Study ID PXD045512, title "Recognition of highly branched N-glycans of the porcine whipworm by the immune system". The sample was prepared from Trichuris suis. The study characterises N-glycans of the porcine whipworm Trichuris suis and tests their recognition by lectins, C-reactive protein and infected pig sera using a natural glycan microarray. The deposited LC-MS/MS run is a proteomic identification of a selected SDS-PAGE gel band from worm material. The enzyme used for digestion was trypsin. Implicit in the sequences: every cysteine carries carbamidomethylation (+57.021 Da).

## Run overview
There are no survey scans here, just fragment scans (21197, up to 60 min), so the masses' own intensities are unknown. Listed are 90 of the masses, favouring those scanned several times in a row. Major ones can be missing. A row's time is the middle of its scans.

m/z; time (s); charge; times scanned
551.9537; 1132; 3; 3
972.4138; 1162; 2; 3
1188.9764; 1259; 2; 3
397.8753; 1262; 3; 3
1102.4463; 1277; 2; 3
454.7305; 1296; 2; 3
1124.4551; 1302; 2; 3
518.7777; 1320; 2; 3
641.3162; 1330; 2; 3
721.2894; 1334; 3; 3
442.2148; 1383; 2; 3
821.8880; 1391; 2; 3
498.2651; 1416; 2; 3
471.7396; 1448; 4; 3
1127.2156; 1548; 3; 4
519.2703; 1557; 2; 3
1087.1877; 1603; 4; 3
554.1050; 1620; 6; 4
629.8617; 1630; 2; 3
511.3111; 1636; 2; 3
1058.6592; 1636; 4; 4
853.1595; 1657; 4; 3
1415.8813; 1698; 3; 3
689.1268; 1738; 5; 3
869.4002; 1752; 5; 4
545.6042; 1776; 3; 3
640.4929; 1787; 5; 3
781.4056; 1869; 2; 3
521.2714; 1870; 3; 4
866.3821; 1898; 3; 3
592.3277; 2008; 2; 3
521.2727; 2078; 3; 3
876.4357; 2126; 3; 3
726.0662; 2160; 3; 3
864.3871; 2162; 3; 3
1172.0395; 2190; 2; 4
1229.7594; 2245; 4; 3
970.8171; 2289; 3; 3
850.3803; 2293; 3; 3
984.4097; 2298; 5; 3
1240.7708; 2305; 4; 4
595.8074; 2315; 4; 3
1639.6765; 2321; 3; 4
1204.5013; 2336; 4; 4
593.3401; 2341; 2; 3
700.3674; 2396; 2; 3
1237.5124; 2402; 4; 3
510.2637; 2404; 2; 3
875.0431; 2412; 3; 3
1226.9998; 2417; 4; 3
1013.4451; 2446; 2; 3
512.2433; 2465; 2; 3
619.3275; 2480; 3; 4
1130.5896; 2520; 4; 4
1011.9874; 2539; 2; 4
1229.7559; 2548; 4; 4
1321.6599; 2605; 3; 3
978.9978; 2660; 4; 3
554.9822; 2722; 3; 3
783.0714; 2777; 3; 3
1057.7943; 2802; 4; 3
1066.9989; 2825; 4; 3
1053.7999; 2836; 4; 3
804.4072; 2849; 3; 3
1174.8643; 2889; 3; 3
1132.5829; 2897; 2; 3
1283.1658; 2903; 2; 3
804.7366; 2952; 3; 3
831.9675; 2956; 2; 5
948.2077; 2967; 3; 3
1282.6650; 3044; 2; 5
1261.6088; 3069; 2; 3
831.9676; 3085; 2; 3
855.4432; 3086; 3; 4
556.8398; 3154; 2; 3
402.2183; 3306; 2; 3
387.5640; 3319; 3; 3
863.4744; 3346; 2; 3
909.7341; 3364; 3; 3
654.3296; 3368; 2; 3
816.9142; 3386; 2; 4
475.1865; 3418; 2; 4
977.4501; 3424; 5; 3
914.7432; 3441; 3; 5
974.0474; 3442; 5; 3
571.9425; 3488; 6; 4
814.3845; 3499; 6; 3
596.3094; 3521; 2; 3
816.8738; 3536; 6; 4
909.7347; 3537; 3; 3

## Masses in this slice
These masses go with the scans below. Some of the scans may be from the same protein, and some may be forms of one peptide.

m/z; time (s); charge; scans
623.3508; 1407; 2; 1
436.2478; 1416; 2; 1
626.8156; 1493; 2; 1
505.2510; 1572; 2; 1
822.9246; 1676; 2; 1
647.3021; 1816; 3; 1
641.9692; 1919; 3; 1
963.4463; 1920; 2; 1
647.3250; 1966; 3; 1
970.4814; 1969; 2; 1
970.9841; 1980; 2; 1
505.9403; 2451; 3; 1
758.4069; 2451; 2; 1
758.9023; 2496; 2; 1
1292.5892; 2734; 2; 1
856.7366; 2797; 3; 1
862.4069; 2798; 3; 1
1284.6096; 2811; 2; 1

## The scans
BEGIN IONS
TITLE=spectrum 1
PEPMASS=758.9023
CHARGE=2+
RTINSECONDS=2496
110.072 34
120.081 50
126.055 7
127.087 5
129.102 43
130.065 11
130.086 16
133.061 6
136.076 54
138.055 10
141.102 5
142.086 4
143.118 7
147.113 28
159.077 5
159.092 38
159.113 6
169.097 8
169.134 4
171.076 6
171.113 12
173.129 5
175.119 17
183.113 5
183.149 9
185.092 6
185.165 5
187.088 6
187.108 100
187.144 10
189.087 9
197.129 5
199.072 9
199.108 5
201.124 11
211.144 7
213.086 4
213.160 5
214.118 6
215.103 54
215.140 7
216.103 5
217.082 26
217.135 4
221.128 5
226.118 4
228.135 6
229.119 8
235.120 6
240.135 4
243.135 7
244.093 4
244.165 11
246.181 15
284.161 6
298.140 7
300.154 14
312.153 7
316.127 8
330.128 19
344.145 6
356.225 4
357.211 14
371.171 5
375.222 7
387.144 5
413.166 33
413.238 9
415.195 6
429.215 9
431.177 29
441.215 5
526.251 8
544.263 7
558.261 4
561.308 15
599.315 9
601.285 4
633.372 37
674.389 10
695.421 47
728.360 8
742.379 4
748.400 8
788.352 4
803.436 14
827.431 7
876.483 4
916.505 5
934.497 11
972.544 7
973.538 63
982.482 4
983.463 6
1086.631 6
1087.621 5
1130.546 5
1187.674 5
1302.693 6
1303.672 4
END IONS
Marked peaks: 147.113 is y1 +K, 246.181 is y2 +V, 375.222 is y3 +Q(deam), 561.308 is y4 +W, 674.389 is y5 +L, 803.436 is y6 +E, 916.505 is y7 +I, 973.538 is y8 +G, 1086.631 is y9 +I, 1187.674 is y10 +T, 1302.693 is y11 +D, 215.103 is b2 +DV, 330.128 is b3 +D, 431.177 is b4 +T, 544.263 is b5 +I, 601.285 is b6 +G, 129.102 is y1-H2O, 130.086 is y1-NH3, 357.211 is y3-H2O, 413.166 is b4-H2O, 526.251 is b5-H2O, 187.108 is a2, 300.154 is internal-GIE, 413.238 is internal-IGIE, 415.195 is internal-WQ(deam)V, 429.215 is internal-ELW, 159.092 is W immonium
Putative IDs:
#1 DVDTIGIELWQ(deam)VK 99%
Source protein: Calreticulin (M513_04102, A0A085NG03)

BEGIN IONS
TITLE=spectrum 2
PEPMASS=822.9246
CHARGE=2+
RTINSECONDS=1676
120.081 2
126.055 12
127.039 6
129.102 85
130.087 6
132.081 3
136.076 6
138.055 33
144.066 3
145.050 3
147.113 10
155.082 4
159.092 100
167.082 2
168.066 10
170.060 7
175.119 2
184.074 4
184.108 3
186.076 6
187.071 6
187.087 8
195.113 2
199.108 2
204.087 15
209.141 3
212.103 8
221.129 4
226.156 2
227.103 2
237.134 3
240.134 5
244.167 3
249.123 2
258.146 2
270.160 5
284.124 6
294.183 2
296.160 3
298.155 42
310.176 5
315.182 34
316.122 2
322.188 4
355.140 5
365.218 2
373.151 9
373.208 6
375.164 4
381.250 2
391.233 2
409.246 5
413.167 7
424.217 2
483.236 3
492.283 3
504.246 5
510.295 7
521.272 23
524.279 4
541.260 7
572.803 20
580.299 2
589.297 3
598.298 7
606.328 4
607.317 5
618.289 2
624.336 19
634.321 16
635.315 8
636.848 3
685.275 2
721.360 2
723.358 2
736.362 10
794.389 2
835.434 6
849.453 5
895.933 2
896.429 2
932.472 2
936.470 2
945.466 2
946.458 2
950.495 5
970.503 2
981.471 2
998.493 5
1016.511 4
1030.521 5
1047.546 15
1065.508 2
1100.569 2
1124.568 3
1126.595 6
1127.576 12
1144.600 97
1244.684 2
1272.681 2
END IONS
Marked peaks: 147.113 is y1 +K, 310.176 is y2 +Y, 424.217 is y3 +N, 521.272 is y4 +P, 635.315 is y5 +N, 736.362 is y6 +T, 849.453 is y7 +I, 950.495 is y8 +T, 1047.546 is y9 +P, 524.279 is y9²⁺, 1144.600 is y10 +P, 572.803 is y10²⁺, 636.848 is y11²⁺ +K, 187.071 is b2 +GE, 373.151 is b3 +W, 598.298 is b5 +KP, 1124.568 is b10, 129.102 is y1-H2O, 130.087 is y1-NH3, 504.246 is y4-NH3, 618.289 is y5-NH3, 1030.521 is y9-NH3, 1126.595 is y10-H2O, 1127.576 is y10-NH3, 355.140 is b3-H2O, 483.236 is b4-H2O, 184.108 is internal-NP-CO, 195.113 is internal-PP, 199.108 is internal-PT, 212.103 is internal-NP, 226.156 is internal-KP, 296.160 is internal-PPT, 315.182 is internal-WK, 375.164 is internal-PNY, 409.246 is internal-PPTI, 510.295 is internal-PPTIT, 624.336 is internal-PPTITN, 136.076 is Y immonium, 159.092 is W immonium
Putative IDs:
#1 GEWKPPTITNPNYK 99%
Source protein: Calreticulin (M513_04102, A0A085NG03)

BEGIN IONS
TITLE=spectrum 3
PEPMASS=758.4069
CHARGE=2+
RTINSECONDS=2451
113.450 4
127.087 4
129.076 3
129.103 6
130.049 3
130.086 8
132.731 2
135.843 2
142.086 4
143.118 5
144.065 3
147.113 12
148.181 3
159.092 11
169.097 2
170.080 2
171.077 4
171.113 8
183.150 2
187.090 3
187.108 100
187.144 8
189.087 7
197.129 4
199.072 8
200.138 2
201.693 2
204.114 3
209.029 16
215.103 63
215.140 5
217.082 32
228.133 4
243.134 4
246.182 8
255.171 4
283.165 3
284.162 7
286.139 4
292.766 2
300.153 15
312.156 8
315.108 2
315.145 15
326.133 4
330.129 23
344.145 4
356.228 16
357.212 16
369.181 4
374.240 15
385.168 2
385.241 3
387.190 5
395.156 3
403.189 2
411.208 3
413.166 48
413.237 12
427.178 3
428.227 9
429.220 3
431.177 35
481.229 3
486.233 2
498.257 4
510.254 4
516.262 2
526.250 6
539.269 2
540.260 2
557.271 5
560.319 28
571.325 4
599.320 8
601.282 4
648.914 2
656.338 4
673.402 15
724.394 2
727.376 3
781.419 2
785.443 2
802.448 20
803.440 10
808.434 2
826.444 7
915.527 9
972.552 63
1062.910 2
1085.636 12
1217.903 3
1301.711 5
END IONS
Compared with scan 1, this peptide measures about 0.99 Da lighter. Shared peaks include scan 1's b2, b3, b4, b6, y1 and y2. Moved by the same mass: scan 1's y3 to 374.240, y4 to 560.319, y5 to 673.402, y6 to 802.448, y7 to 915.527.
Marked peaks: 147.113 is y1 +K, 246.182 is y2 +V, 374.240 is y3 +Q, 560.319 is y4 +W, 673.402 is y5 +L, 802.448 is y6 +E, 915.527 is y7 +I, 972.552 is y8 +G, 1085.636 is y9 +I, 1301.711 is y11 +DT, 215.103 is b2 +DV, 330.129 is b3 +D, 431.177 is b4 +T, 601.282 is b6 +IG, 129.103 is y1-H2O, 130.086 is y1-NH3, 356.228 is y3-H2O, 357.212 is y3-NH3, 413.166 is b4-H2O, 526.250 is b5-H2O, 187.108 is a2, 143.118 is internal-IG-CO, 171.113 is internal-IG, 187.144 is internal-TI-CO, 189.087 is internal-DT-CO, 197.129 is internal-TI-H2O, 199.072 is internal-DT-H2O, 200.138 is internal-QV-CO, 215.140 is internal-TI, 217.082 is internal-DT, 228.133 is internal-QV, 243.134 is internal-IE, 300.153 is internal-GIE, 315.145 is internal-WQ, 387.190 is internal-DTIG, 413.237 is internal-IGIE, 428.227 is internal-LWQ, 557.271 is internal-ELWQ, 159.092 is W immonium
Putative IDs:
#1 DVDTIGIELWQVK 99%
Source protein: Calreticulin (M513_04102, A0A085NG03)

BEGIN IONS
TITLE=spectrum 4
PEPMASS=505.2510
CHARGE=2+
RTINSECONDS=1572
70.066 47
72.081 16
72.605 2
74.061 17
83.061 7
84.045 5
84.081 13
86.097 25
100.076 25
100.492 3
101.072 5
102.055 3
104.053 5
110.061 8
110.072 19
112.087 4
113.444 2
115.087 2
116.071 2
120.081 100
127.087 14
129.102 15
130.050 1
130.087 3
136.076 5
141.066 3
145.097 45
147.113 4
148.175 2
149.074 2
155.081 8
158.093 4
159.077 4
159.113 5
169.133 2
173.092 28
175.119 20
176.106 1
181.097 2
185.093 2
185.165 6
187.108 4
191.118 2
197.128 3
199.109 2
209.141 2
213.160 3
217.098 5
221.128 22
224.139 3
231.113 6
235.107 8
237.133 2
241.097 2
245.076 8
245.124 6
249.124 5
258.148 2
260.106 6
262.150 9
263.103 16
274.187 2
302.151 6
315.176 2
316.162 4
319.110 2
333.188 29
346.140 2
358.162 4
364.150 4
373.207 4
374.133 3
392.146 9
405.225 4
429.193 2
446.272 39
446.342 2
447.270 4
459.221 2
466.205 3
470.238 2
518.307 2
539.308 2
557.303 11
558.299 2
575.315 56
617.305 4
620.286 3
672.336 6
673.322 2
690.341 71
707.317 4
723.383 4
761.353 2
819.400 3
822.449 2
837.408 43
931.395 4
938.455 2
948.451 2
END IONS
Marked peaks: 175.119 is y1 +R, 262.150 is y2 +S, 333.188 is y3 +A, 446.272 is y4 +I, 575.315 is y5 +E, 690.341 is y6 +D, 837.408 is y7 +F, 938.455 is y8 +T, 173.092 is b2 +AT, 158.093 is y1-NH3, 245.124 is y2-NH3, 315.176 is y3-H2O, 316.162 is y3-NH3, 557.303 is y5-H2O, 672.336 is y6-H2O, 673.322 is y6-NH3, 819.400 is y7-H2O, 155.081 is b2-H2O, 302.151 is b3-H2O, 145.097 is a2, 141.066 is internal-AS-H2O, 159.077 is internal-AS, 221.128 is internal-TF-CO, 231.113 is internal-TF-H2O, 235.107 is internal-FD-CO, 245.076 is internal-DE, 249.124 is internal-TF, 263.103 is internal-FD, 346.140 is internal-TFD-H2O, 358.162 is internal-DEI, 364.150 is internal-TFD, 374.133 is internal-FDE-H2O, 392.146 is internal-FDE, 74.061 is T immonium, 84.045 is E-H2O immonium, 86.097 is L/I immonium, 102.055 is E immonium, 112.087 is R-NH3 immonium, 120.081 is F immonium
Putative IDs:
#1 ATFDEIASR 99%
Source protein: Calreticulin (M513_04102, A0A085NG03)

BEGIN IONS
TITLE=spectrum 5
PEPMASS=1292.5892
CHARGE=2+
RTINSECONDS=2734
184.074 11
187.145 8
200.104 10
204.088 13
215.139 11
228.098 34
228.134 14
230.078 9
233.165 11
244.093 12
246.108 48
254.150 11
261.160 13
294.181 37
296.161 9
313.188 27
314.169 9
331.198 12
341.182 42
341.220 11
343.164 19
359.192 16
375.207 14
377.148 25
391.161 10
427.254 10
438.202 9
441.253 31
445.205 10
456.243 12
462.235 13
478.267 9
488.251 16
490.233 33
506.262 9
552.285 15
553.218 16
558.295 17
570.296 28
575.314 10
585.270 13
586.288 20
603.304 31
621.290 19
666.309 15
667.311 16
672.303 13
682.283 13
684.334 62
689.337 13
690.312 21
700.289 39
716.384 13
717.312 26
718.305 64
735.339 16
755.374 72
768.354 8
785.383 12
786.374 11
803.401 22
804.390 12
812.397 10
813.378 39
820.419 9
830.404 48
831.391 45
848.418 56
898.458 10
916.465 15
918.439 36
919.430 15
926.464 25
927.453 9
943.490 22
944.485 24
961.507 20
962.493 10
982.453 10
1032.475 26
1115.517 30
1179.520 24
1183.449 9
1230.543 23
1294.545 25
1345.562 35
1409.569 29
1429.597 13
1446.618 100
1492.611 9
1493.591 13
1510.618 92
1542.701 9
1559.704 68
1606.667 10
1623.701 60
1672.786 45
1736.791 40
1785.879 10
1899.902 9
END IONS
Marked peaks: 294.181 is y2 +FK, 441.253 is y3 +F, 570.296 is y4 +E, 684.334 is y5 +N, 755.374 is y6 +A, 918.439 is y7 +Y, 1032.475 is y8 +N, 1179.520 is y9 +M(ox), 1294.545 is y10 +D, 1409.569 is y11 +D, 1510.618 is y12 +T, 1623.701 is y13 +I, 1736.791 is y14 +L, 982.453 is y16²⁺ +NL, 246.108 is b3 +SGT, 359.192 is b4 +I, 506.262 is b5 +F, 621.290 is b6 +D, 735.339 is b7 +N, 848.418 is b8 +L, 961.507 is b9 +L, 552.285 is y4-H2O, 667.311 is y5-NH3, 1115.517 is y9-CH4SO, 1230.543 is y10-CH4SO, 1446.618 is y12-CH4SO, 1492.611 is y12-H2O, 1493.591 is y12-NH3, 1559.704 is y13-CH4SO, 1606.667 is y13-NH3, 1672.786 is y14-CH4SO, 1785.879 is y15-CH4SO, 228.098 is b3-H2O, 341.182 is b4-H2O, 488.251 is b5-H2O, 717.312 is b7-H2O, 718.305 is b7-NH3, 830.404 is b8-H2O, 831.391 is b8-NH3, 943.490 is b9-H2O, 944.485 is b9-NH3, 331.198 is a4, 478.267 is a5, 820.419 is a8, 187.145 is internal-TI-CO, 215.139 is internal-TI, 228.134 is internal-NL, 230.078 is internal-DN, 233.165 is internal-IF-CO, 244.093 is internal-NE, 261.160 is internal-IF, 341.220 is internal-NLL, 343.164 is internal-DNL, 377.148 is internal-FDN, 391.161 is internal-NEF, 456.243 is internal-DNLL, 490.233 is internal-IFDN
Putative IDs:
#1 SGTIFDNLLITDDM(ox)NYANEFFK 90%
Source protein: Calreticulin (M513_04102, A0A085NG03)

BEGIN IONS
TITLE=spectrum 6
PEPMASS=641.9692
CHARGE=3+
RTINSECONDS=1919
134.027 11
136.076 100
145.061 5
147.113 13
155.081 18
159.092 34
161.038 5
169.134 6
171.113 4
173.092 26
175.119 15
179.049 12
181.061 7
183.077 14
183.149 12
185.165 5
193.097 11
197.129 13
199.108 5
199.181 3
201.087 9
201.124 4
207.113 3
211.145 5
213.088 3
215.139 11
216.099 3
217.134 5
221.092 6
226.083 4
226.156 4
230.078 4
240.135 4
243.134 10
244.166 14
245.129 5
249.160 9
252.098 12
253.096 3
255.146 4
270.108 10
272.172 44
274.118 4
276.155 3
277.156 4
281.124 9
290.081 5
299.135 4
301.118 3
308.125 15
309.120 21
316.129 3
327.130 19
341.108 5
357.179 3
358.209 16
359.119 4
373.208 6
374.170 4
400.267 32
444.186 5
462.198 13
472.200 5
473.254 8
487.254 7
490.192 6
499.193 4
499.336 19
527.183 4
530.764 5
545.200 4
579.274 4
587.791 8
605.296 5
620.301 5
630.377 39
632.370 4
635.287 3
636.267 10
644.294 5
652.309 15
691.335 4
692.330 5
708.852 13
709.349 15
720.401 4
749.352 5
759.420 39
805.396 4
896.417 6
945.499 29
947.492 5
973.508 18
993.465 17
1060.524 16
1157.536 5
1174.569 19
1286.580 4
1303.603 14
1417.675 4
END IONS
Marked peaks: 175.119 is y1 +R, 272.172 is y2 +P, 400.267 is y3 +K, 499.336 is y4 +V, 630.377 is y5 +M, 759.420 is y6 +E, 945.499 is y7 +W, 473.254 is y7²⁺, 1060.524 is y8 +D, 530.764 is y8²⁺, 1174.569 is y9 +N, 587.791 is y9²⁺, 1303.603 is y10 +E, 652.309 is y10²⁺, 708.852 is y11²⁺ +L, 201.087 is b2 +EA, 255.146 is y2-NH3, 1157.536 is y9-NH3, 579.274 is y9-NH3²⁺, 1286.580 is y10-NH3, 183.077 is b2-H2O, 270.108 is b3-H2O, 327.130 is b4-H2O, 490.192 is b5-H2O, 173.092 is a2, 145.061 is internal-SG, 193.097 is internal-GY-CO, 215.139 is internal-LE-CO, 216.099 is internal-ASG, 221.092 is internal-GY, 226.156 is internal-KP, 230.078 is internal-ND, 243.134 is internal-LE, 249.160 is internal-YL-CO, 277.156 is internal-YL, 308.125 is internal-SGY, 316.129 is internal-WE, 341.108 is internal-END-H2O, 357.179 is internal-LEN, 359.119 is internal-END, 545.200 is internal-ENDW, 136.076 is Y immonium, 159.092 is W immonium, 709.349 is y11²⁺ iso1
Putative IDs:
#1 EASGYLENDWEMVKPR 99%
Source protein: Calreticulin (M513_04102, A0A085NG03)

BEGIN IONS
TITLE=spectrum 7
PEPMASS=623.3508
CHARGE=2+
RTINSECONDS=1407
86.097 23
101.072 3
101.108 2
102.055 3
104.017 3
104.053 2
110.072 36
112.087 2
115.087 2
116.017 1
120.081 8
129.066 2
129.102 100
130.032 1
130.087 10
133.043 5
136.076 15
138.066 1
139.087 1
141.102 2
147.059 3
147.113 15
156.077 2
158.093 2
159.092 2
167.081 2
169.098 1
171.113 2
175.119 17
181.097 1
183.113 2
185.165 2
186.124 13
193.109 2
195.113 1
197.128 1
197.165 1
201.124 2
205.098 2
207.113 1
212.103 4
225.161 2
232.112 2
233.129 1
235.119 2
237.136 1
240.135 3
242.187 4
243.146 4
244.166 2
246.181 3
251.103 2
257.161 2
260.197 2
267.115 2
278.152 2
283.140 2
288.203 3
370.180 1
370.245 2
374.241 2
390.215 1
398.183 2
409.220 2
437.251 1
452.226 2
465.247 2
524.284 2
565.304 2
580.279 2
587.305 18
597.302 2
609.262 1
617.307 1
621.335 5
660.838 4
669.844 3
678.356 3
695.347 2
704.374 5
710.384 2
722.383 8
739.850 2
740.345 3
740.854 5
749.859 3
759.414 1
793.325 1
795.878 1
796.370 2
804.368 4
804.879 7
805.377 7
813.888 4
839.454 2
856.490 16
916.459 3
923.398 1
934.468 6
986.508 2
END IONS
Marked peaks: 147.113 is y1 +K, 260.197 is y2 +I, 374.241 is y3 +N, 856.490 is y8, 205.098 is b2 +FG, 390.215 is b4 +GK, 986.508 is b10, 129.102 is y1-H2O, 130.087 is y1-NH3, 86.097 is L/I immonium, 101.072 is Q immonium, 101.108 is K immonium, 120.081 is F immonium
Putative IDs:
#1 FGGKPGQSINIK 60%
Source protein: Calreticulin (M513_04102, A0A085NG03), if the peptide is right
Looks chimeric with: LKQCFTRPDTPSYVR, 3+, precursor 623.32. Ions: 175.119 is y1, 242.187 is b2, 370.245 is b3, 437.251 is y3, 524.284 is y4, 621.335 is y5, 722.383 is y6, 934.468 is y8

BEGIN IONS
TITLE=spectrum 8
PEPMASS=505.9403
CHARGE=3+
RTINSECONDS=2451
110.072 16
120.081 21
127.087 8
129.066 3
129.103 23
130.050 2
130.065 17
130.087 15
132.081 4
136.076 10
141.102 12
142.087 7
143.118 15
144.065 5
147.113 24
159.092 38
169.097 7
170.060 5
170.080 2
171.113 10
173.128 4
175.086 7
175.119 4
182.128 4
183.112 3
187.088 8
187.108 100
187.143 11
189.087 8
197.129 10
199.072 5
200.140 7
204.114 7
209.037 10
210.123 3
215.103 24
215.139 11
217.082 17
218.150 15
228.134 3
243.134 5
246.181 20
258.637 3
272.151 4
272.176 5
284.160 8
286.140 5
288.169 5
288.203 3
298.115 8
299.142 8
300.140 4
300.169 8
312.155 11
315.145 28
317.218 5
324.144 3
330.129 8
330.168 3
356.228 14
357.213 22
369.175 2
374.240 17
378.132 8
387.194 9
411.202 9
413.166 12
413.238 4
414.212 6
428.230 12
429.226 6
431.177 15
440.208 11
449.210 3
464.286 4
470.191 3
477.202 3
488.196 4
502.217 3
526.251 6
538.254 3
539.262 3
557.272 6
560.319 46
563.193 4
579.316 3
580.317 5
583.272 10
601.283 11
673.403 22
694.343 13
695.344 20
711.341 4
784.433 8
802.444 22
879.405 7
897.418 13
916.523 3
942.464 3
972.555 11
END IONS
The same neutral mass as scan 3, at another charge and at about the same time. Shared peaks include scan 3's b6, y1, y2, y3, y4, y5, y6 and y8.
Marked peaks: 147.113 is y1 +K, 246.181 is y2 +V, 374.240 is y3 +Q, 560.319 is y4 +W, 673.403 is y5 +L, 802.444 is y6 +E, 972.555 is y8 +GI, 215.103 is b2 +DV, 330.129 is b3 +D, 431.177 is b4 +T, 601.283 is b6 +IG, 129.103 is y1-H2O, 130.087 is y1-NH3, 356.228 is y3-H2O, 357.213 is y3-NH3, 272.151 is y4-NH3²⁺, 784.433 is y6-H2O, 413.166 is b4-H2O, 526.251 is b5-H2O, 583.272 is b6-H2O, 187.108 is a2, 143.118 is internal-IG-CO, 171.113 is internal-IG, 187.143 is internal-TI-CO, 189.087 is internal-DT-CO, 197.129 is internal-TI-H2O, 199.072 is internal-DT-H2O, 200.140 is internal-QV-CO, 215.139 is internal-TI, 217.082 is internal-DT, 228.134 is internal-QV, 243.134 is internal-IE, 272.176 is internal-LW-CO, 300.169 is internal-LW, 312.155 is internal-DTI-H2O, 315.145 is internal-WQ, 330.168 is internal-DTI, 413.238 is internal-IGIE, 414.212 is internal-WQV, 428.230 is internal-LWQ, 557.272 is internal-ELWQ, 159.092 is W immonium
Putative IDs:
#1 DVDTIGIELWQVK 99%
Source protein: Calreticulin (M513_04102, A0A085NG03)

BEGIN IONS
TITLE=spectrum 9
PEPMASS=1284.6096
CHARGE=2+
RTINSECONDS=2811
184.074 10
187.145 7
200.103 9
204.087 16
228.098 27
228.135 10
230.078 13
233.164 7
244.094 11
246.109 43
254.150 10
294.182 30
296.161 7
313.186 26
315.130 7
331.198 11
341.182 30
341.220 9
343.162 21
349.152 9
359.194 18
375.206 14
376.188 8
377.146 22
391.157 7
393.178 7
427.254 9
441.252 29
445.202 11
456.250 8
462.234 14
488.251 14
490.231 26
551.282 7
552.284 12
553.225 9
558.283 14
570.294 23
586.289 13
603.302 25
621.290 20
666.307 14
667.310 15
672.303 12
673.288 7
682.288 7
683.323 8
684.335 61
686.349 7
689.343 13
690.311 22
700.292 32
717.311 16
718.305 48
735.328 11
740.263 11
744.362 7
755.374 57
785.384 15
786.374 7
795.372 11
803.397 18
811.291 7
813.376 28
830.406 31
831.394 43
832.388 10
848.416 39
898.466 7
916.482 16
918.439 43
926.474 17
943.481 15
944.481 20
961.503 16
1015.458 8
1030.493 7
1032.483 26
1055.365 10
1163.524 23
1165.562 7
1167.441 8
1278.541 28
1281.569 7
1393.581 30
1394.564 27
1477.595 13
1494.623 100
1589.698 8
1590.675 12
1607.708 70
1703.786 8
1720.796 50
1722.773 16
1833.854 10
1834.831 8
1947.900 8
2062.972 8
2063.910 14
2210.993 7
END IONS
Relative to scan 5, the neutral mass is about 15.96 Da lighter. Recurring here: scan 5's b9, y2, y3, y4, y5, y6, y7 and y8. Shifted by that mass: scan 5's y11 to 1393.581, y13 to 1607.708, y14 to 1720.796.
Marked peaks: 294.182 is y2 +FK, 441.252 is y3 +F, 570.294 is y4 +E, 684.335 is y5 +N, 755.374 is y6 +A, 918.439 is y7 +Y, 1032.483 is y8 +N, 1163.524 is y9 +M, 1278.541 is y10 +D, 1393.581 is y11 +D, 1494.623 is y12 +T, 1607.708 is y13 +I, 1720.796 is y14 +L, 246.109 is b3 +SGT, 359.194 is b4 +I, 621.290 is b6 +FD, 735.328 is b7 +N, 848.416 is b8 +L, 961.503 is b9 +L, 552.284 is y4-H2O, 667.310 is y5-NH3, 1015.458 is y8-NH3, 1477.595 is y12-NH3, 1589.698 is y13-H2O, 1590.675 is y13-NH3, 228.098 is b3-H2O, 341.182 is b4-H2O, 488.251 is b5-H2O, 718.305 is b7-NH3, 830.406 is b8-H2O, 831.394 is b8-NH3, 944.481 is b9-NH3, 331.198 is a4, 228.135 is internal-NL, 230.078 is internal-DN, 244.094 is internal-NE, 315.130 is internal-ANE, 341.220 is internal-NLL, 343.162 is internal-DNL, 349.152 is internal-NYA, 376.188 is internal-IFD, 377.146 is internal-FDN, 456.250 is internal-DNLL, 490.231 is internal-IFDN
Putative IDs:
#1 SGTIFDNLLITDDMNYANEFFK 90%
Source protein: Calreticulin (M513_04102, A0A085NG03)

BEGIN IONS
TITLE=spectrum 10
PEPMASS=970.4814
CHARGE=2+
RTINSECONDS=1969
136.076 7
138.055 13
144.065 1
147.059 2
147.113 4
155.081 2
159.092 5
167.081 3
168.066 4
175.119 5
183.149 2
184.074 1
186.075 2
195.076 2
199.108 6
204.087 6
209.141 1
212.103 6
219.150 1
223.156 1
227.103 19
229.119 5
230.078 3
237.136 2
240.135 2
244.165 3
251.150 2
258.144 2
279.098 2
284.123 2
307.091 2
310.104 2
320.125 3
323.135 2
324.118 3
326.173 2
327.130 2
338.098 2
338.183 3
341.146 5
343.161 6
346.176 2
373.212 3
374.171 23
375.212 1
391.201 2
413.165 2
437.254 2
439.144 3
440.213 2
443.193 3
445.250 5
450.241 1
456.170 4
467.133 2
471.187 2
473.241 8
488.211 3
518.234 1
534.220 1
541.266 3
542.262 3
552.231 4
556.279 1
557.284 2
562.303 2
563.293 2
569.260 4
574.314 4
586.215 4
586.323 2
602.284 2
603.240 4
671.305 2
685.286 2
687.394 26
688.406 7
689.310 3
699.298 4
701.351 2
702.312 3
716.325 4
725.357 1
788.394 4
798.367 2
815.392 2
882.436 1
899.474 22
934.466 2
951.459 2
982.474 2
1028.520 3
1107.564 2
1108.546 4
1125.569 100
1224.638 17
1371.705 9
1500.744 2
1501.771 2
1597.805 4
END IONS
Marked peaks: 175.119 is y1 +R, 338.183 is y2 +Y, 437.254 is y3 +V, 574.314 is y4 +H, 687.394 is y5 +L, 899.474 is y7 +PD, 1028.520 is y8 +E, 1125.569 is y9 +P, 563.293 is y9²⁺, 1224.638 is y10 +V, 1371.705 is y11 +F, 1500.744 is y12 +E, 1597.805 is y13 +P, 229.119 is b2 +ID, 343.161 is b3 +N, 440.213 is b4 +P, 569.260 is b5 +E, 716.325 is b6 +F, 815.392 is b7 +V, 557.284 is y4-NH3, 1107.564 is y9-H2O, 1108.546 is y9-NH3, 552.231 is b5-NH3, 699.298 is b6-NH3, 798.367 is b7-NH3, 541.266 is a5, 199.108 is internal-PE-CO, 209.141 is internal-HV-CO, 212.103 is internal-NP, 223.156 is internal-LH-CO, 227.103 is internal-PE, 230.078 is internal-DN, 237.136 is internal-HV, 251.150 is internal-LH, 323.135 is internal-NPE-H2O, 326.173 is internal-VPE, 327.130 is internal-DNP, 341.146 is internal-NPE, 374.171 is internal-PEF, 456.170 is internal-DNPE, 473.241 is internal-PEFV, 488.211 is internal-NPEF, 562.303 is internal-PDLHV, 725.357 is internal-PDLHVY, 136.076 is Y immonium
Putative IDs:
#1 IDNPEFVPEPDLHVYR 99%
Source protein: Calreticulin (M513_04102, A0A085NG03)

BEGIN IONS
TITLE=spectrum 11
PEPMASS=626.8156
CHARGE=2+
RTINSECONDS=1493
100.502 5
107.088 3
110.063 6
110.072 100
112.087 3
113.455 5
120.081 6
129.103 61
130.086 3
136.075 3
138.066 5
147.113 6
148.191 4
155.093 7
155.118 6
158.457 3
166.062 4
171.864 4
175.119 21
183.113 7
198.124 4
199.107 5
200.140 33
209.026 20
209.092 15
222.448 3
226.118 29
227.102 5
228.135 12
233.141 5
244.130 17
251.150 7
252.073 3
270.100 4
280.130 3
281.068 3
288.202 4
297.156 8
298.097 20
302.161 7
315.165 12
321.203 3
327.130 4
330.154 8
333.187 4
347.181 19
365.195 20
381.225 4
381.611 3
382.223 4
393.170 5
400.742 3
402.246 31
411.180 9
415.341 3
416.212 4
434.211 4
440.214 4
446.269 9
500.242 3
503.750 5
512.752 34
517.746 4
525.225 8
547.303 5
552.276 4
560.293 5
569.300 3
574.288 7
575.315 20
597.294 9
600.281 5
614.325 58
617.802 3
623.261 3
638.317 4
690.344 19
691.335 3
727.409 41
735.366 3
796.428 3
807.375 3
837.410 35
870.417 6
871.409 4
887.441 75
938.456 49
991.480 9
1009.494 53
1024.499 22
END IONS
Compared with scan 4, the neutral mass is about 243.13 Da heavier. The peaks in common include that scan's y1, y3, y4, y5, y6, y7 and y8. Moved by the same mass: scan 4's b2 to 416.212 (b4 here).
Marked peaks: 175.119 is y1 +R, 333.187 is y3 +AS, 446.269 is y4 +I, 575.315 is y5 +E, 690.344 is y6 +D, 837.410 is y7 +F, 938.456 is y8 +T, 1009.494 is y9 +A, 569.300 is y10²⁺ +K, 244.130 is b2 +DK, 315.165 is b3 +A, 416.212 is b4 +T, 991.480 is b9, 560.293 is y10-H2O²⁺, 226.118 is b2-H2O, 227.102 is b2-NH3, 297.156 is b3-H2O, 617.802 is prec-H2O²⁺, 112.087 is R-NH3 immonium, 120.081 is F immonium
Putative IDs:
#1 DKATFDEIASR 90%
Source protein: Calreticulin (M513_04102, A0A085NG03)

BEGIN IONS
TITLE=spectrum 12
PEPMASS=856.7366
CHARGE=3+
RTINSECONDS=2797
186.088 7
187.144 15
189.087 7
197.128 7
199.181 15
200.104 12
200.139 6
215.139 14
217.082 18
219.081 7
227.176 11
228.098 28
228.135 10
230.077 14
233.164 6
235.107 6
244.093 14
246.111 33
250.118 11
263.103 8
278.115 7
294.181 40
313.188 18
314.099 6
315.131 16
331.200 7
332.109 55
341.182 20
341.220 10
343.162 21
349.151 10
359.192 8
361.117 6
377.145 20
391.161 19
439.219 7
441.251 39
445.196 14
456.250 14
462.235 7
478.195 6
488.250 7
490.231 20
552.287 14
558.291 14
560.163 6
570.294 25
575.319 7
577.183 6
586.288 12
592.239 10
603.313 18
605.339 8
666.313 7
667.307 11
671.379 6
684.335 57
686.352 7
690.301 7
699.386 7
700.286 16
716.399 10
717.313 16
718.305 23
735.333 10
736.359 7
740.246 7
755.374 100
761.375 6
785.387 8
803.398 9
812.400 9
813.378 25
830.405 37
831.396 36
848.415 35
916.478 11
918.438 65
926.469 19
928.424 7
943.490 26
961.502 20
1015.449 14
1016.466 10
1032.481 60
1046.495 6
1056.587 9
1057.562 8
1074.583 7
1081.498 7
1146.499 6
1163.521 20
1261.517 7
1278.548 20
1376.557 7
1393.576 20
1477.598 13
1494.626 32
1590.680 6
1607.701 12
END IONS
Same neutral mass as scan 9, at another charge and at about the same time. Recurring here: that scan's y6, y7, y8, y9, y10, y11, y12 and y13.
Marked peaks: 294.181 is y2 +FK, 441.251 is y3 +F, 570.294 is y4 +E, 684.335 is y5 +N, 755.374 is y6 +A, 918.438 is y7 +Y, 1032.481 is y8 +N, 1163.521 is y9 +M, 1278.548 is y10 +D, 1393.576 is y11 +D, 1494.626 is y12 +T, 1607.701 is y13 +I, 246.111 is b3 +SGT, 359.192 is b4 +I, 735.333 is b7 +FDN, 848.415 is b8 +L, 961.502 is b9 +L, 1074.583 is b10 +I, 552.287 is y4-H2O, 667.307 is y5-NH3, 1015.449 is y8-NH3, 1146.499 is y9-NH3, 1261.517 is y10-NH3, 1376.557 is y11-NH3, 1477.598 is y12-NH3, 1590.680 is y13-NH3, 228.098 is b3-H2O, 341.182 is b4-H2O, 488.250 is b5-H2O, 718.305 is b7-NH3, 830.405 is b8-H2O, 831.396 is b8-NH3, 943.490 is b9-H2O, 1057.562 is b10-NH3, 331.200 is a4, 186.088 is internal-AN, 187.144 is internal-TI-CO, 189.087 is internal-TD-CO, 197.128 is internal-TI-H2O, 199.181 is internal-LL-CO, 200.139 is internal-NL-CO, 215.139 is internal-TI, 217.082 is internal-TD, 227.176 is internal-LL, 228.135 is internal-NL, 230.077 is internal-DN, 235.107 is internal-YA, 244.093 is internal-NE, 250.118 is internal-NY-CO, 263.103 is internal-FD, 278.115 is internal-NY, 314.099 is internal-TDD-H2O, 315.131 is internal-ANE, 332.109 is internal-TDD, 341.220 is internal-NLL, 343.162 is internal-DNL, 349.151 is internal-NYA, 361.117 is internal-DMN, 377.145 is internal-FDN, 391.161 is internal-NEF, 445.196 is internal-ITDD, 478.195 is internal-YANE, 490.231 is internal-IFDN
Putative IDs:
#1 SGTIFDNLLITDDMNYANEFFK 99%
Source protein: Calreticulin (M513_04102, A0A085NG03)

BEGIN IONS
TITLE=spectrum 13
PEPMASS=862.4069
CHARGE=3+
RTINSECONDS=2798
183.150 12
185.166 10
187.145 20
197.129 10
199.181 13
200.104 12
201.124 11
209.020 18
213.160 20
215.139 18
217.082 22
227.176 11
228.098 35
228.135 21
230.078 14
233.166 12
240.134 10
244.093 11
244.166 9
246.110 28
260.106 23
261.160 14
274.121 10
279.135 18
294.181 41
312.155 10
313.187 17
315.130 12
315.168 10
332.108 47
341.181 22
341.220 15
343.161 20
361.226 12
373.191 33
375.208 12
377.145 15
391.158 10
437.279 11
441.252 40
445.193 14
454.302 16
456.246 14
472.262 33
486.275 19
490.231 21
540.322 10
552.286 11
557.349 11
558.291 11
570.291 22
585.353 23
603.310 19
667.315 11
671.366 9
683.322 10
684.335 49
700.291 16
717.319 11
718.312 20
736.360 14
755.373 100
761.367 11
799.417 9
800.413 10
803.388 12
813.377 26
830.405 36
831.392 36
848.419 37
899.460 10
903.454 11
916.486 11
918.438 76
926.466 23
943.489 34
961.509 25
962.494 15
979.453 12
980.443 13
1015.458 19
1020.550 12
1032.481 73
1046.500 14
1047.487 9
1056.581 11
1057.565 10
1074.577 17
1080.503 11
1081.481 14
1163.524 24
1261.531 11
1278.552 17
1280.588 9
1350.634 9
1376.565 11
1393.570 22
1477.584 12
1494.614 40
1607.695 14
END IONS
Marked peaks: 294.181 is y2 +FK, 441.252 is y3 +F, 570.291 is y4 +E, 684.335 is y5 +N, 755.373 is y6 +A, 918.438 is y7 +Y, 1032.481 is y8 +N, 246.110 is b3 +SGT, 848.419 is b8, 961.509 is b9 +L, 1074.577 is b10 +I, 552.286 is y4-H2O, 667.315 is y5-NH3, 1015.458 is y8-NH3, 228.098 is b3-H2O, 341.181 is b4-H2O, 717.319 is b7-H2O, 718.312 is b7-NH3, 830.405 is b8-H2O, 831.392 is b8-NH3, 943.489 is b9-H2O, 1056.581 is b10-H2O, 1057.565 is b10-NH3, 315.130 is internal-ANE, 332.108 is internal-TDD, 341.220 is internal-NLL, 343.161 is internal-DNL, 377.145 is internal-FDN, 445.193 is internal-ITDD, 454.302 is internal-NLLI, 456.246 is internal-DNLL, 490.231 is internal-IFDN
Putative IDs:
#1 SGTIFDNLLITDDM(ox)NYANEFFK via the M+1 peak 99%
Source protein: Calreticulin (M513_04102, A0A085NG03)

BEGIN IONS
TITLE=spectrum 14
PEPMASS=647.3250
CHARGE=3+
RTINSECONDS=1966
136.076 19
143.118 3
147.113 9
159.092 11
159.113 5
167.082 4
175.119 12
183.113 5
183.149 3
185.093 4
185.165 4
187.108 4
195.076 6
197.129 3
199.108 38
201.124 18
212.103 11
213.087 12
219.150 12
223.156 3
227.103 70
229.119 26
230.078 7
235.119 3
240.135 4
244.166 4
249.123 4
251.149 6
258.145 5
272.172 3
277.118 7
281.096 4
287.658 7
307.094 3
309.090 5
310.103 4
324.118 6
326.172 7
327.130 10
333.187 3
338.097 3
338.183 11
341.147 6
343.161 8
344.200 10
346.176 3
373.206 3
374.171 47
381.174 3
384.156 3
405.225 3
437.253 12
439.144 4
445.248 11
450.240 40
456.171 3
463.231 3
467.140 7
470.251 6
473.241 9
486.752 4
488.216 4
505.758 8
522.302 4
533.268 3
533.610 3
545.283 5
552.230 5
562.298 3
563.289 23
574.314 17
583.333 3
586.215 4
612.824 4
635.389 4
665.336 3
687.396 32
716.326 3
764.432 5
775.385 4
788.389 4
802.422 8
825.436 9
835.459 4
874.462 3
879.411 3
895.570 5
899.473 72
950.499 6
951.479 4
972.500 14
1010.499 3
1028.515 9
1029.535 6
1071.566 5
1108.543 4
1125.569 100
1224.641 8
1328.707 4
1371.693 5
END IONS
Same neutral mass as scan 10, at another charge and at about the same time. The peaks in common include scan 10's y3, y4, y5, y7, y8, y9, y9²⁺ and y10.
Marked peaks: 175.119 is y1 +R, 338.183 is y2 +Y, 437.253 is y3 +V, 574.314 is y4 +H, 287.658 is y4²⁺, 687.396 is y5 +L, 344.200 is y5²⁺, 802.422 is y6 +D, 899.473 is y7 +P, 450.240 is y7²⁺, 1028.515 is y8 +E, 1125.569 is y9 +P, 563.289 is y9²⁺, 1224.641 is y10 +V, 612.824 is y10²⁺, 229.119 is b2 +ID, 343.161 is b3 +N, 716.326 is b6 +PEF, 1010.499 is y8-H2O, 505.758 is y8-H2O²⁺, 1108.543 is y9-NH3, 552.230 is b5-NH3, 201.124 is a2, 185.093 is internal-PD-CO, 197.129 is internal-VP, 199.108 is internal-PE-CO, 212.103 is internal-NP, 213.087 is internal-PD, 223.156 is internal-LH-CO, 227.103 is internal-PE, 230.078 is internal-DN, 249.123 is internal-EF-CO, 251.149 is internal-LH, 277.118 is internal-EF, 326.172 is internal-VPE, 327.130 is internal-DNP, 341.147 is internal-NPE, 374.171 is internal-PEF, 456.171 is internal-DNPE, 463.231 is internal-PDLH, 473.241 is internal-PEFV, 488.216 is internal-NPEF, 562.298 is internal-PDLHV, 136.076 is Y immonium
Putative IDs:
#1 IDNPEFVPEPDLHVYR 99%
Source protein: Calreticulin (M513_04102, A0A085NG03)

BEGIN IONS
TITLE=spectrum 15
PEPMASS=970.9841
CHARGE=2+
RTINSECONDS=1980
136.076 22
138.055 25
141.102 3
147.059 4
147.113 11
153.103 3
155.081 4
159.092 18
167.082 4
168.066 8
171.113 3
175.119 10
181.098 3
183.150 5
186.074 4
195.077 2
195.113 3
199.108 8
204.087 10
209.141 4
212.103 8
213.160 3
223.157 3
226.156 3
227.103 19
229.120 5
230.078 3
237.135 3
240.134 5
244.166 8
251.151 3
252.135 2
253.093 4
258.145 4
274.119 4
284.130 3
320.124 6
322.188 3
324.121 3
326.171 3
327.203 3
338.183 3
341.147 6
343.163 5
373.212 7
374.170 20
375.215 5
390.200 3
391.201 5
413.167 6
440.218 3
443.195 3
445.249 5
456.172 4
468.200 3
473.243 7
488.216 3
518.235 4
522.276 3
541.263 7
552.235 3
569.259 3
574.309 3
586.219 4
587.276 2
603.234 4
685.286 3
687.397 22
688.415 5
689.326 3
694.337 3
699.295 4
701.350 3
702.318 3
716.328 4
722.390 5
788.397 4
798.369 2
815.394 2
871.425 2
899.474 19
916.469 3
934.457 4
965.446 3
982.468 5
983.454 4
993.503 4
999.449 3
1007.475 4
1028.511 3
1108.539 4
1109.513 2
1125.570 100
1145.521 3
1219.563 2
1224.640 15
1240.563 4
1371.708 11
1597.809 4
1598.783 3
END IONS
Marked peaks: 175.119 is y1 +R, 338.183 is y2 +Y, 574.309 is y4 +HV, 687.397 is y5 +L, 899.474 is y7 +PD, 1028.511 is y8 +E, 1125.570 is y9 +P, 1224.640 is y10 +V, 1371.708 is y11 +F, 1597.809 is y13 +PE, 229.120 is b2 +ID, 343.163 is b3 +N, 440.218 is b4 +P, 569.259 is b5 +E, 716.328 is b6 +F, 815.394 is b7 +V, 1108.539 is y9-NH3, 552.235 is b5-NH3, 699.295 is b6-NH3, 798.369 is b7-NH3, 541.263 is a5, 326.171 is internal-VPE, 341.147 is internal-NPE, 374.170 is internal-PEF, 456.172 is internal-DNPE, 473.243 is internal-PEFV, 488.216 is internal-NPEF, 689.326 is internal-PEPDLH, 136.076 is Y immonium
Putative IDs:
#1 IDNPEFVPEPDLHVYR via the M+1 peak 99%
Source protein: Calreticulin (M513_04102, A0A085NG03)

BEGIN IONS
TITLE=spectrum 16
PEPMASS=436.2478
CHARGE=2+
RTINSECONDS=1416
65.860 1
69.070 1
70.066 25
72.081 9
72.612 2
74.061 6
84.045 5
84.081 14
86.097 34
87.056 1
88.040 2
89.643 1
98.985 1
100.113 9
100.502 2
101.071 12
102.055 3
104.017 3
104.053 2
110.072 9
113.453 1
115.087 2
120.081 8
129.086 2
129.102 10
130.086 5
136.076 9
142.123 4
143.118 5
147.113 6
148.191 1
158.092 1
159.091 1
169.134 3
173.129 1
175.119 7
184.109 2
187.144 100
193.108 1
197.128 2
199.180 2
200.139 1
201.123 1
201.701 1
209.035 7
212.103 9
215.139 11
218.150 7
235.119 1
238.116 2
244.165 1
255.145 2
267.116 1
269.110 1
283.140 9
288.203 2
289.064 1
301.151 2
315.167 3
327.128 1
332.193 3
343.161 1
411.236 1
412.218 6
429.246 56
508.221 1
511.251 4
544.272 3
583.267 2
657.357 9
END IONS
Marked peaks: 147.113 is y1 +K, 218.150 is y2 +A, 332.193 is y3 +N, 429.246 is y4 +P, 544.272 is y5 +D, 657.357 is y6 +L, 215.139 is b2 +TI, 129.102 is y1-H2O, 130.086 is y1-NH3, 200.139 is y2-H2O, 201.123 is y2-NH3, 315.167 is y3-NH3, 411.236 is y4-H2O, 412.218 is y4-NH3, 197.128 is b2-H2O, 74.061 is a1, 187.144 is a2, 184.109 is internal-PN-CO, 212.103 is internal-PN, 283.140 is internal-PNA, 327.128 is internal-DPN, 70.066 is P immonium, 84.081 is K-NH3 immonium, 86.097 is L/I immonium, 87.056 is N immonium, 88.040 is D immonium
Putative IDs:
#1 TILDPNAK 99%
Source protein: Calreticulin (M513_04102, A0A085NG03)

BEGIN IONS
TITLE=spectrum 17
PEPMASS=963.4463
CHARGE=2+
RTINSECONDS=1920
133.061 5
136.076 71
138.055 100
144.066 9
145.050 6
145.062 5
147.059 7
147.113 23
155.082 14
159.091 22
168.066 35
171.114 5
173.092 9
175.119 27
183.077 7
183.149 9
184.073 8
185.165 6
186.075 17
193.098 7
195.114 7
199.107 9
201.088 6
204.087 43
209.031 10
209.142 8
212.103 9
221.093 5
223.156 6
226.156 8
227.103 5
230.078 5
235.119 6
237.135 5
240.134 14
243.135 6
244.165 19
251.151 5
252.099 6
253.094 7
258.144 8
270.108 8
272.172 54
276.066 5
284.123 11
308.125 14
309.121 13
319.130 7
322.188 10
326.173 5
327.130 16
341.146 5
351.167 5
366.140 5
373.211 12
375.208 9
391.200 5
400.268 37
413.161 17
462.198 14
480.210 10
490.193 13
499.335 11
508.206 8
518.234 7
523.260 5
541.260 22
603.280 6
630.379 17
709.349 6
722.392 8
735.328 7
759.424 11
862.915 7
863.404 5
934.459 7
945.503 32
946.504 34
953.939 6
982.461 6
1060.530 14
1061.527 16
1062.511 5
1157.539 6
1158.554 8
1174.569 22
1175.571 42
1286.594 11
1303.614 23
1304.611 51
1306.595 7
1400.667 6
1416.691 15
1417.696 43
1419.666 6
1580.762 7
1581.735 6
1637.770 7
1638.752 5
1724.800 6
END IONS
Marked peaks: 175.119 is y1 +R, 272.172 is y2 +P, 400.268 is y3 +K, 499.335 is y4 +V, 630.379 is y5 +M, 759.424 is y6 +E, 945.503 is y7 +W, 1060.530 is y8 +D, 1175.571 is y9 +N(deam), 1304.611 is y10 +E, 1417.696 is y11 +L, 709.349 is y11²⁺, 1580.762 is y12 +Y, 1637.770 is y13 +G, 1724.800 is y14 +S, 862.915 is y14²⁺, 201.088 is b2 +EA, 508.206 is b5 +SGY, 1157.539 is y9-H2O, 1158.554 is y9-NH3, 1286.594 is y10-H2O, 1400.667 is y11-NH3, 183.077 is b2-H2O, 270.108 is b3-H2O, 327.130 is b4-H2O, 490.193 is b5-H2O, 603.280 is b6-H2O, 173.092 is a2, 480.210 is a5, 953.939 is prec-H2O²⁺, 145.062 is internal-SG, 193.098 is internal-GY-CO, 221.093 is internal-GY, 226.156 is internal-KP, 243.135 is internal-LE, 308.125 is internal-SGY, 136.076 is Y immonium, 159.091 is W immonium, 946.504 is y7 iso1, 1061.527 is y8 iso1
Putative IDs:
#1 EASGYLEN(deam)DWEMVKPR via the M+1 peak 90%
Source protein: Calreticulin (M513_04102, A0A085NG03)

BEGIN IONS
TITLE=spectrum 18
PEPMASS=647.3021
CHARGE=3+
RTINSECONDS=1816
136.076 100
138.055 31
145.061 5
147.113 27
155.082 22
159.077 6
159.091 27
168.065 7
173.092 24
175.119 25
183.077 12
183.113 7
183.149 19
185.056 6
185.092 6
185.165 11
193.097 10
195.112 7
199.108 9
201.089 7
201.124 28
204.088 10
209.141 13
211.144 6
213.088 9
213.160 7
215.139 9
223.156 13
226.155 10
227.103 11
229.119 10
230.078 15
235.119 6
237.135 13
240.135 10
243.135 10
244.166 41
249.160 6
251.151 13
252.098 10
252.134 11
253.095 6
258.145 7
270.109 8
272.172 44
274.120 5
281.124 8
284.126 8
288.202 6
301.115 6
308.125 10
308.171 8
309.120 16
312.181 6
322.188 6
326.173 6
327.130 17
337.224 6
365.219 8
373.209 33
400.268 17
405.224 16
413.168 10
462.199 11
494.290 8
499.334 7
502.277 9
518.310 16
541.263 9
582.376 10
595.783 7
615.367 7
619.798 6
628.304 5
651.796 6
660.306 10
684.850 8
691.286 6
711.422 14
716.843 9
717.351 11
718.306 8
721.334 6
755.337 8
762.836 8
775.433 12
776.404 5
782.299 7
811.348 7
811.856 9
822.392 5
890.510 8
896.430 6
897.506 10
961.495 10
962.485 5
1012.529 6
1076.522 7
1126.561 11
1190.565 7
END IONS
Relative to scan 6, this peptide measures about 16.00 Da heavier. Shared peaks include scan 6's b2, y1, y2, y3 and y4. Moved by the same mass, divided by the ion's charge: scan 6's y7 to 961.495, y8 to 1076.522, y9 to 1190.565, y9²⁺ to 595.783, y10²⁺ to 660.306.
Marked peaks: 175.119 is y1 +R, 272.172 is y2 +P, 400.268 is y3 +K, 499.334 is y4 +V, 961.495 is y7 +WEM(ox), 1076.522 is y8 +D, 1190.565 is y9 +N, 595.783 is y9²⁺, 660.306 is y10²⁺ +E, 716.843 is y11²⁺ +L, 201.089 is b2 +EA, 582.376 is y5-CH4SO, 1012.529 is y8-CH4SO, 1126.561 is y9-CH4SO, 628.304 is y10-CH4SO²⁺, 651.796 is y10-NH3²⁺, 684.850 is y11-CH4SO²⁺, 183.077 is b2-H2O, 270.109 is b3-H2O, 327.130 is b4-H2O, 173.092 is a2, 308.125 is internal-SGY, 136.076 is Y immonium, 159.091 is W immonium, 717.351 is y11²⁺ iso1
Putative IDs:
#1 EASGYLENDWEM(ox)VKPR 99%
Source protein: Calreticulin (M513_04102, A0A085NG03)

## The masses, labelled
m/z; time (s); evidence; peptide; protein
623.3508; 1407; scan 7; FGGKPGQSINIK (uncertain); Calreticulin (A0A085NG03), if the peptide is right
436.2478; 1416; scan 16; TILDPNAK; Calreticulin (A0A085NG03)
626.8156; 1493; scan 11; DKATFDEIASR; Calreticulin (A0A085NG03)
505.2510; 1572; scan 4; ATFDEIASR; Calreticulin (A0A085NG03)
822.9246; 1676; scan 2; GEWKPPTITNPNYK; Calreticulin (A0A085NG03)
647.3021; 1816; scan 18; EASGYLENDWEM(ox)VKPR; Calreticulin (A0A085NG03)
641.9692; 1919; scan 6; EASGYLENDWEMVKPR; Calreticulin (A0A085NG03)
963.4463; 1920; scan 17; EASGYLEN(deam)DWEMVKPR via the M+1 peak; Calreticulin (A0A085NG03)
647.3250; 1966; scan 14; IDNPEFVPEPDLHVYR; Calreticulin (A0A085NG03)
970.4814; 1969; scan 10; IDNPEFVPEPDLHVYR; Calreticulin (A0A085NG03)
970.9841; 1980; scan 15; IDNPEFVPEPDLHVYR via the M+1 peak; Calreticulin (A0A085NG03)
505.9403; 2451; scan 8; DVDTIGIELWQVK; Calreticulin (A0A085NG03)
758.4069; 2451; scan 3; DVDTIGIELWQVK; Calreticulin (A0A085NG03)
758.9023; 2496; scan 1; DVDTIGIELWQ(deam)VK; Calreticulin (A0A085NG03)
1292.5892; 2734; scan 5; SGTIFDNLLITDDM(ox)NYANEFFK; Calreticulin (A0A085NG03)
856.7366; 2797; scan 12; SGTIFDNLLITDDMNYANEFFK; Calreticulin (A0A085NG03)
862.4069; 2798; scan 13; SGTIFDNLLITDDM(ox)NYANEFFK via the M+1 peak; Calreticulin (A0A085NG03)
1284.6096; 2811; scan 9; SGTIFDNLLITDDMNYANEFFK; Calreticulin (A0A085NG03)

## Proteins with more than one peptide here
- Scans 1, 2, 3, 4, 5, 6, 8, 9, 10, 11, 12, 13, 14, 15, 16, 17 and 18: 8 peptides of Calreticulin (M513_04102, A0A085NG03). These scans cover residues 195-218, 277-290, 298-348 and 366-376 of its 423 residues. Scan 7 may belong here too.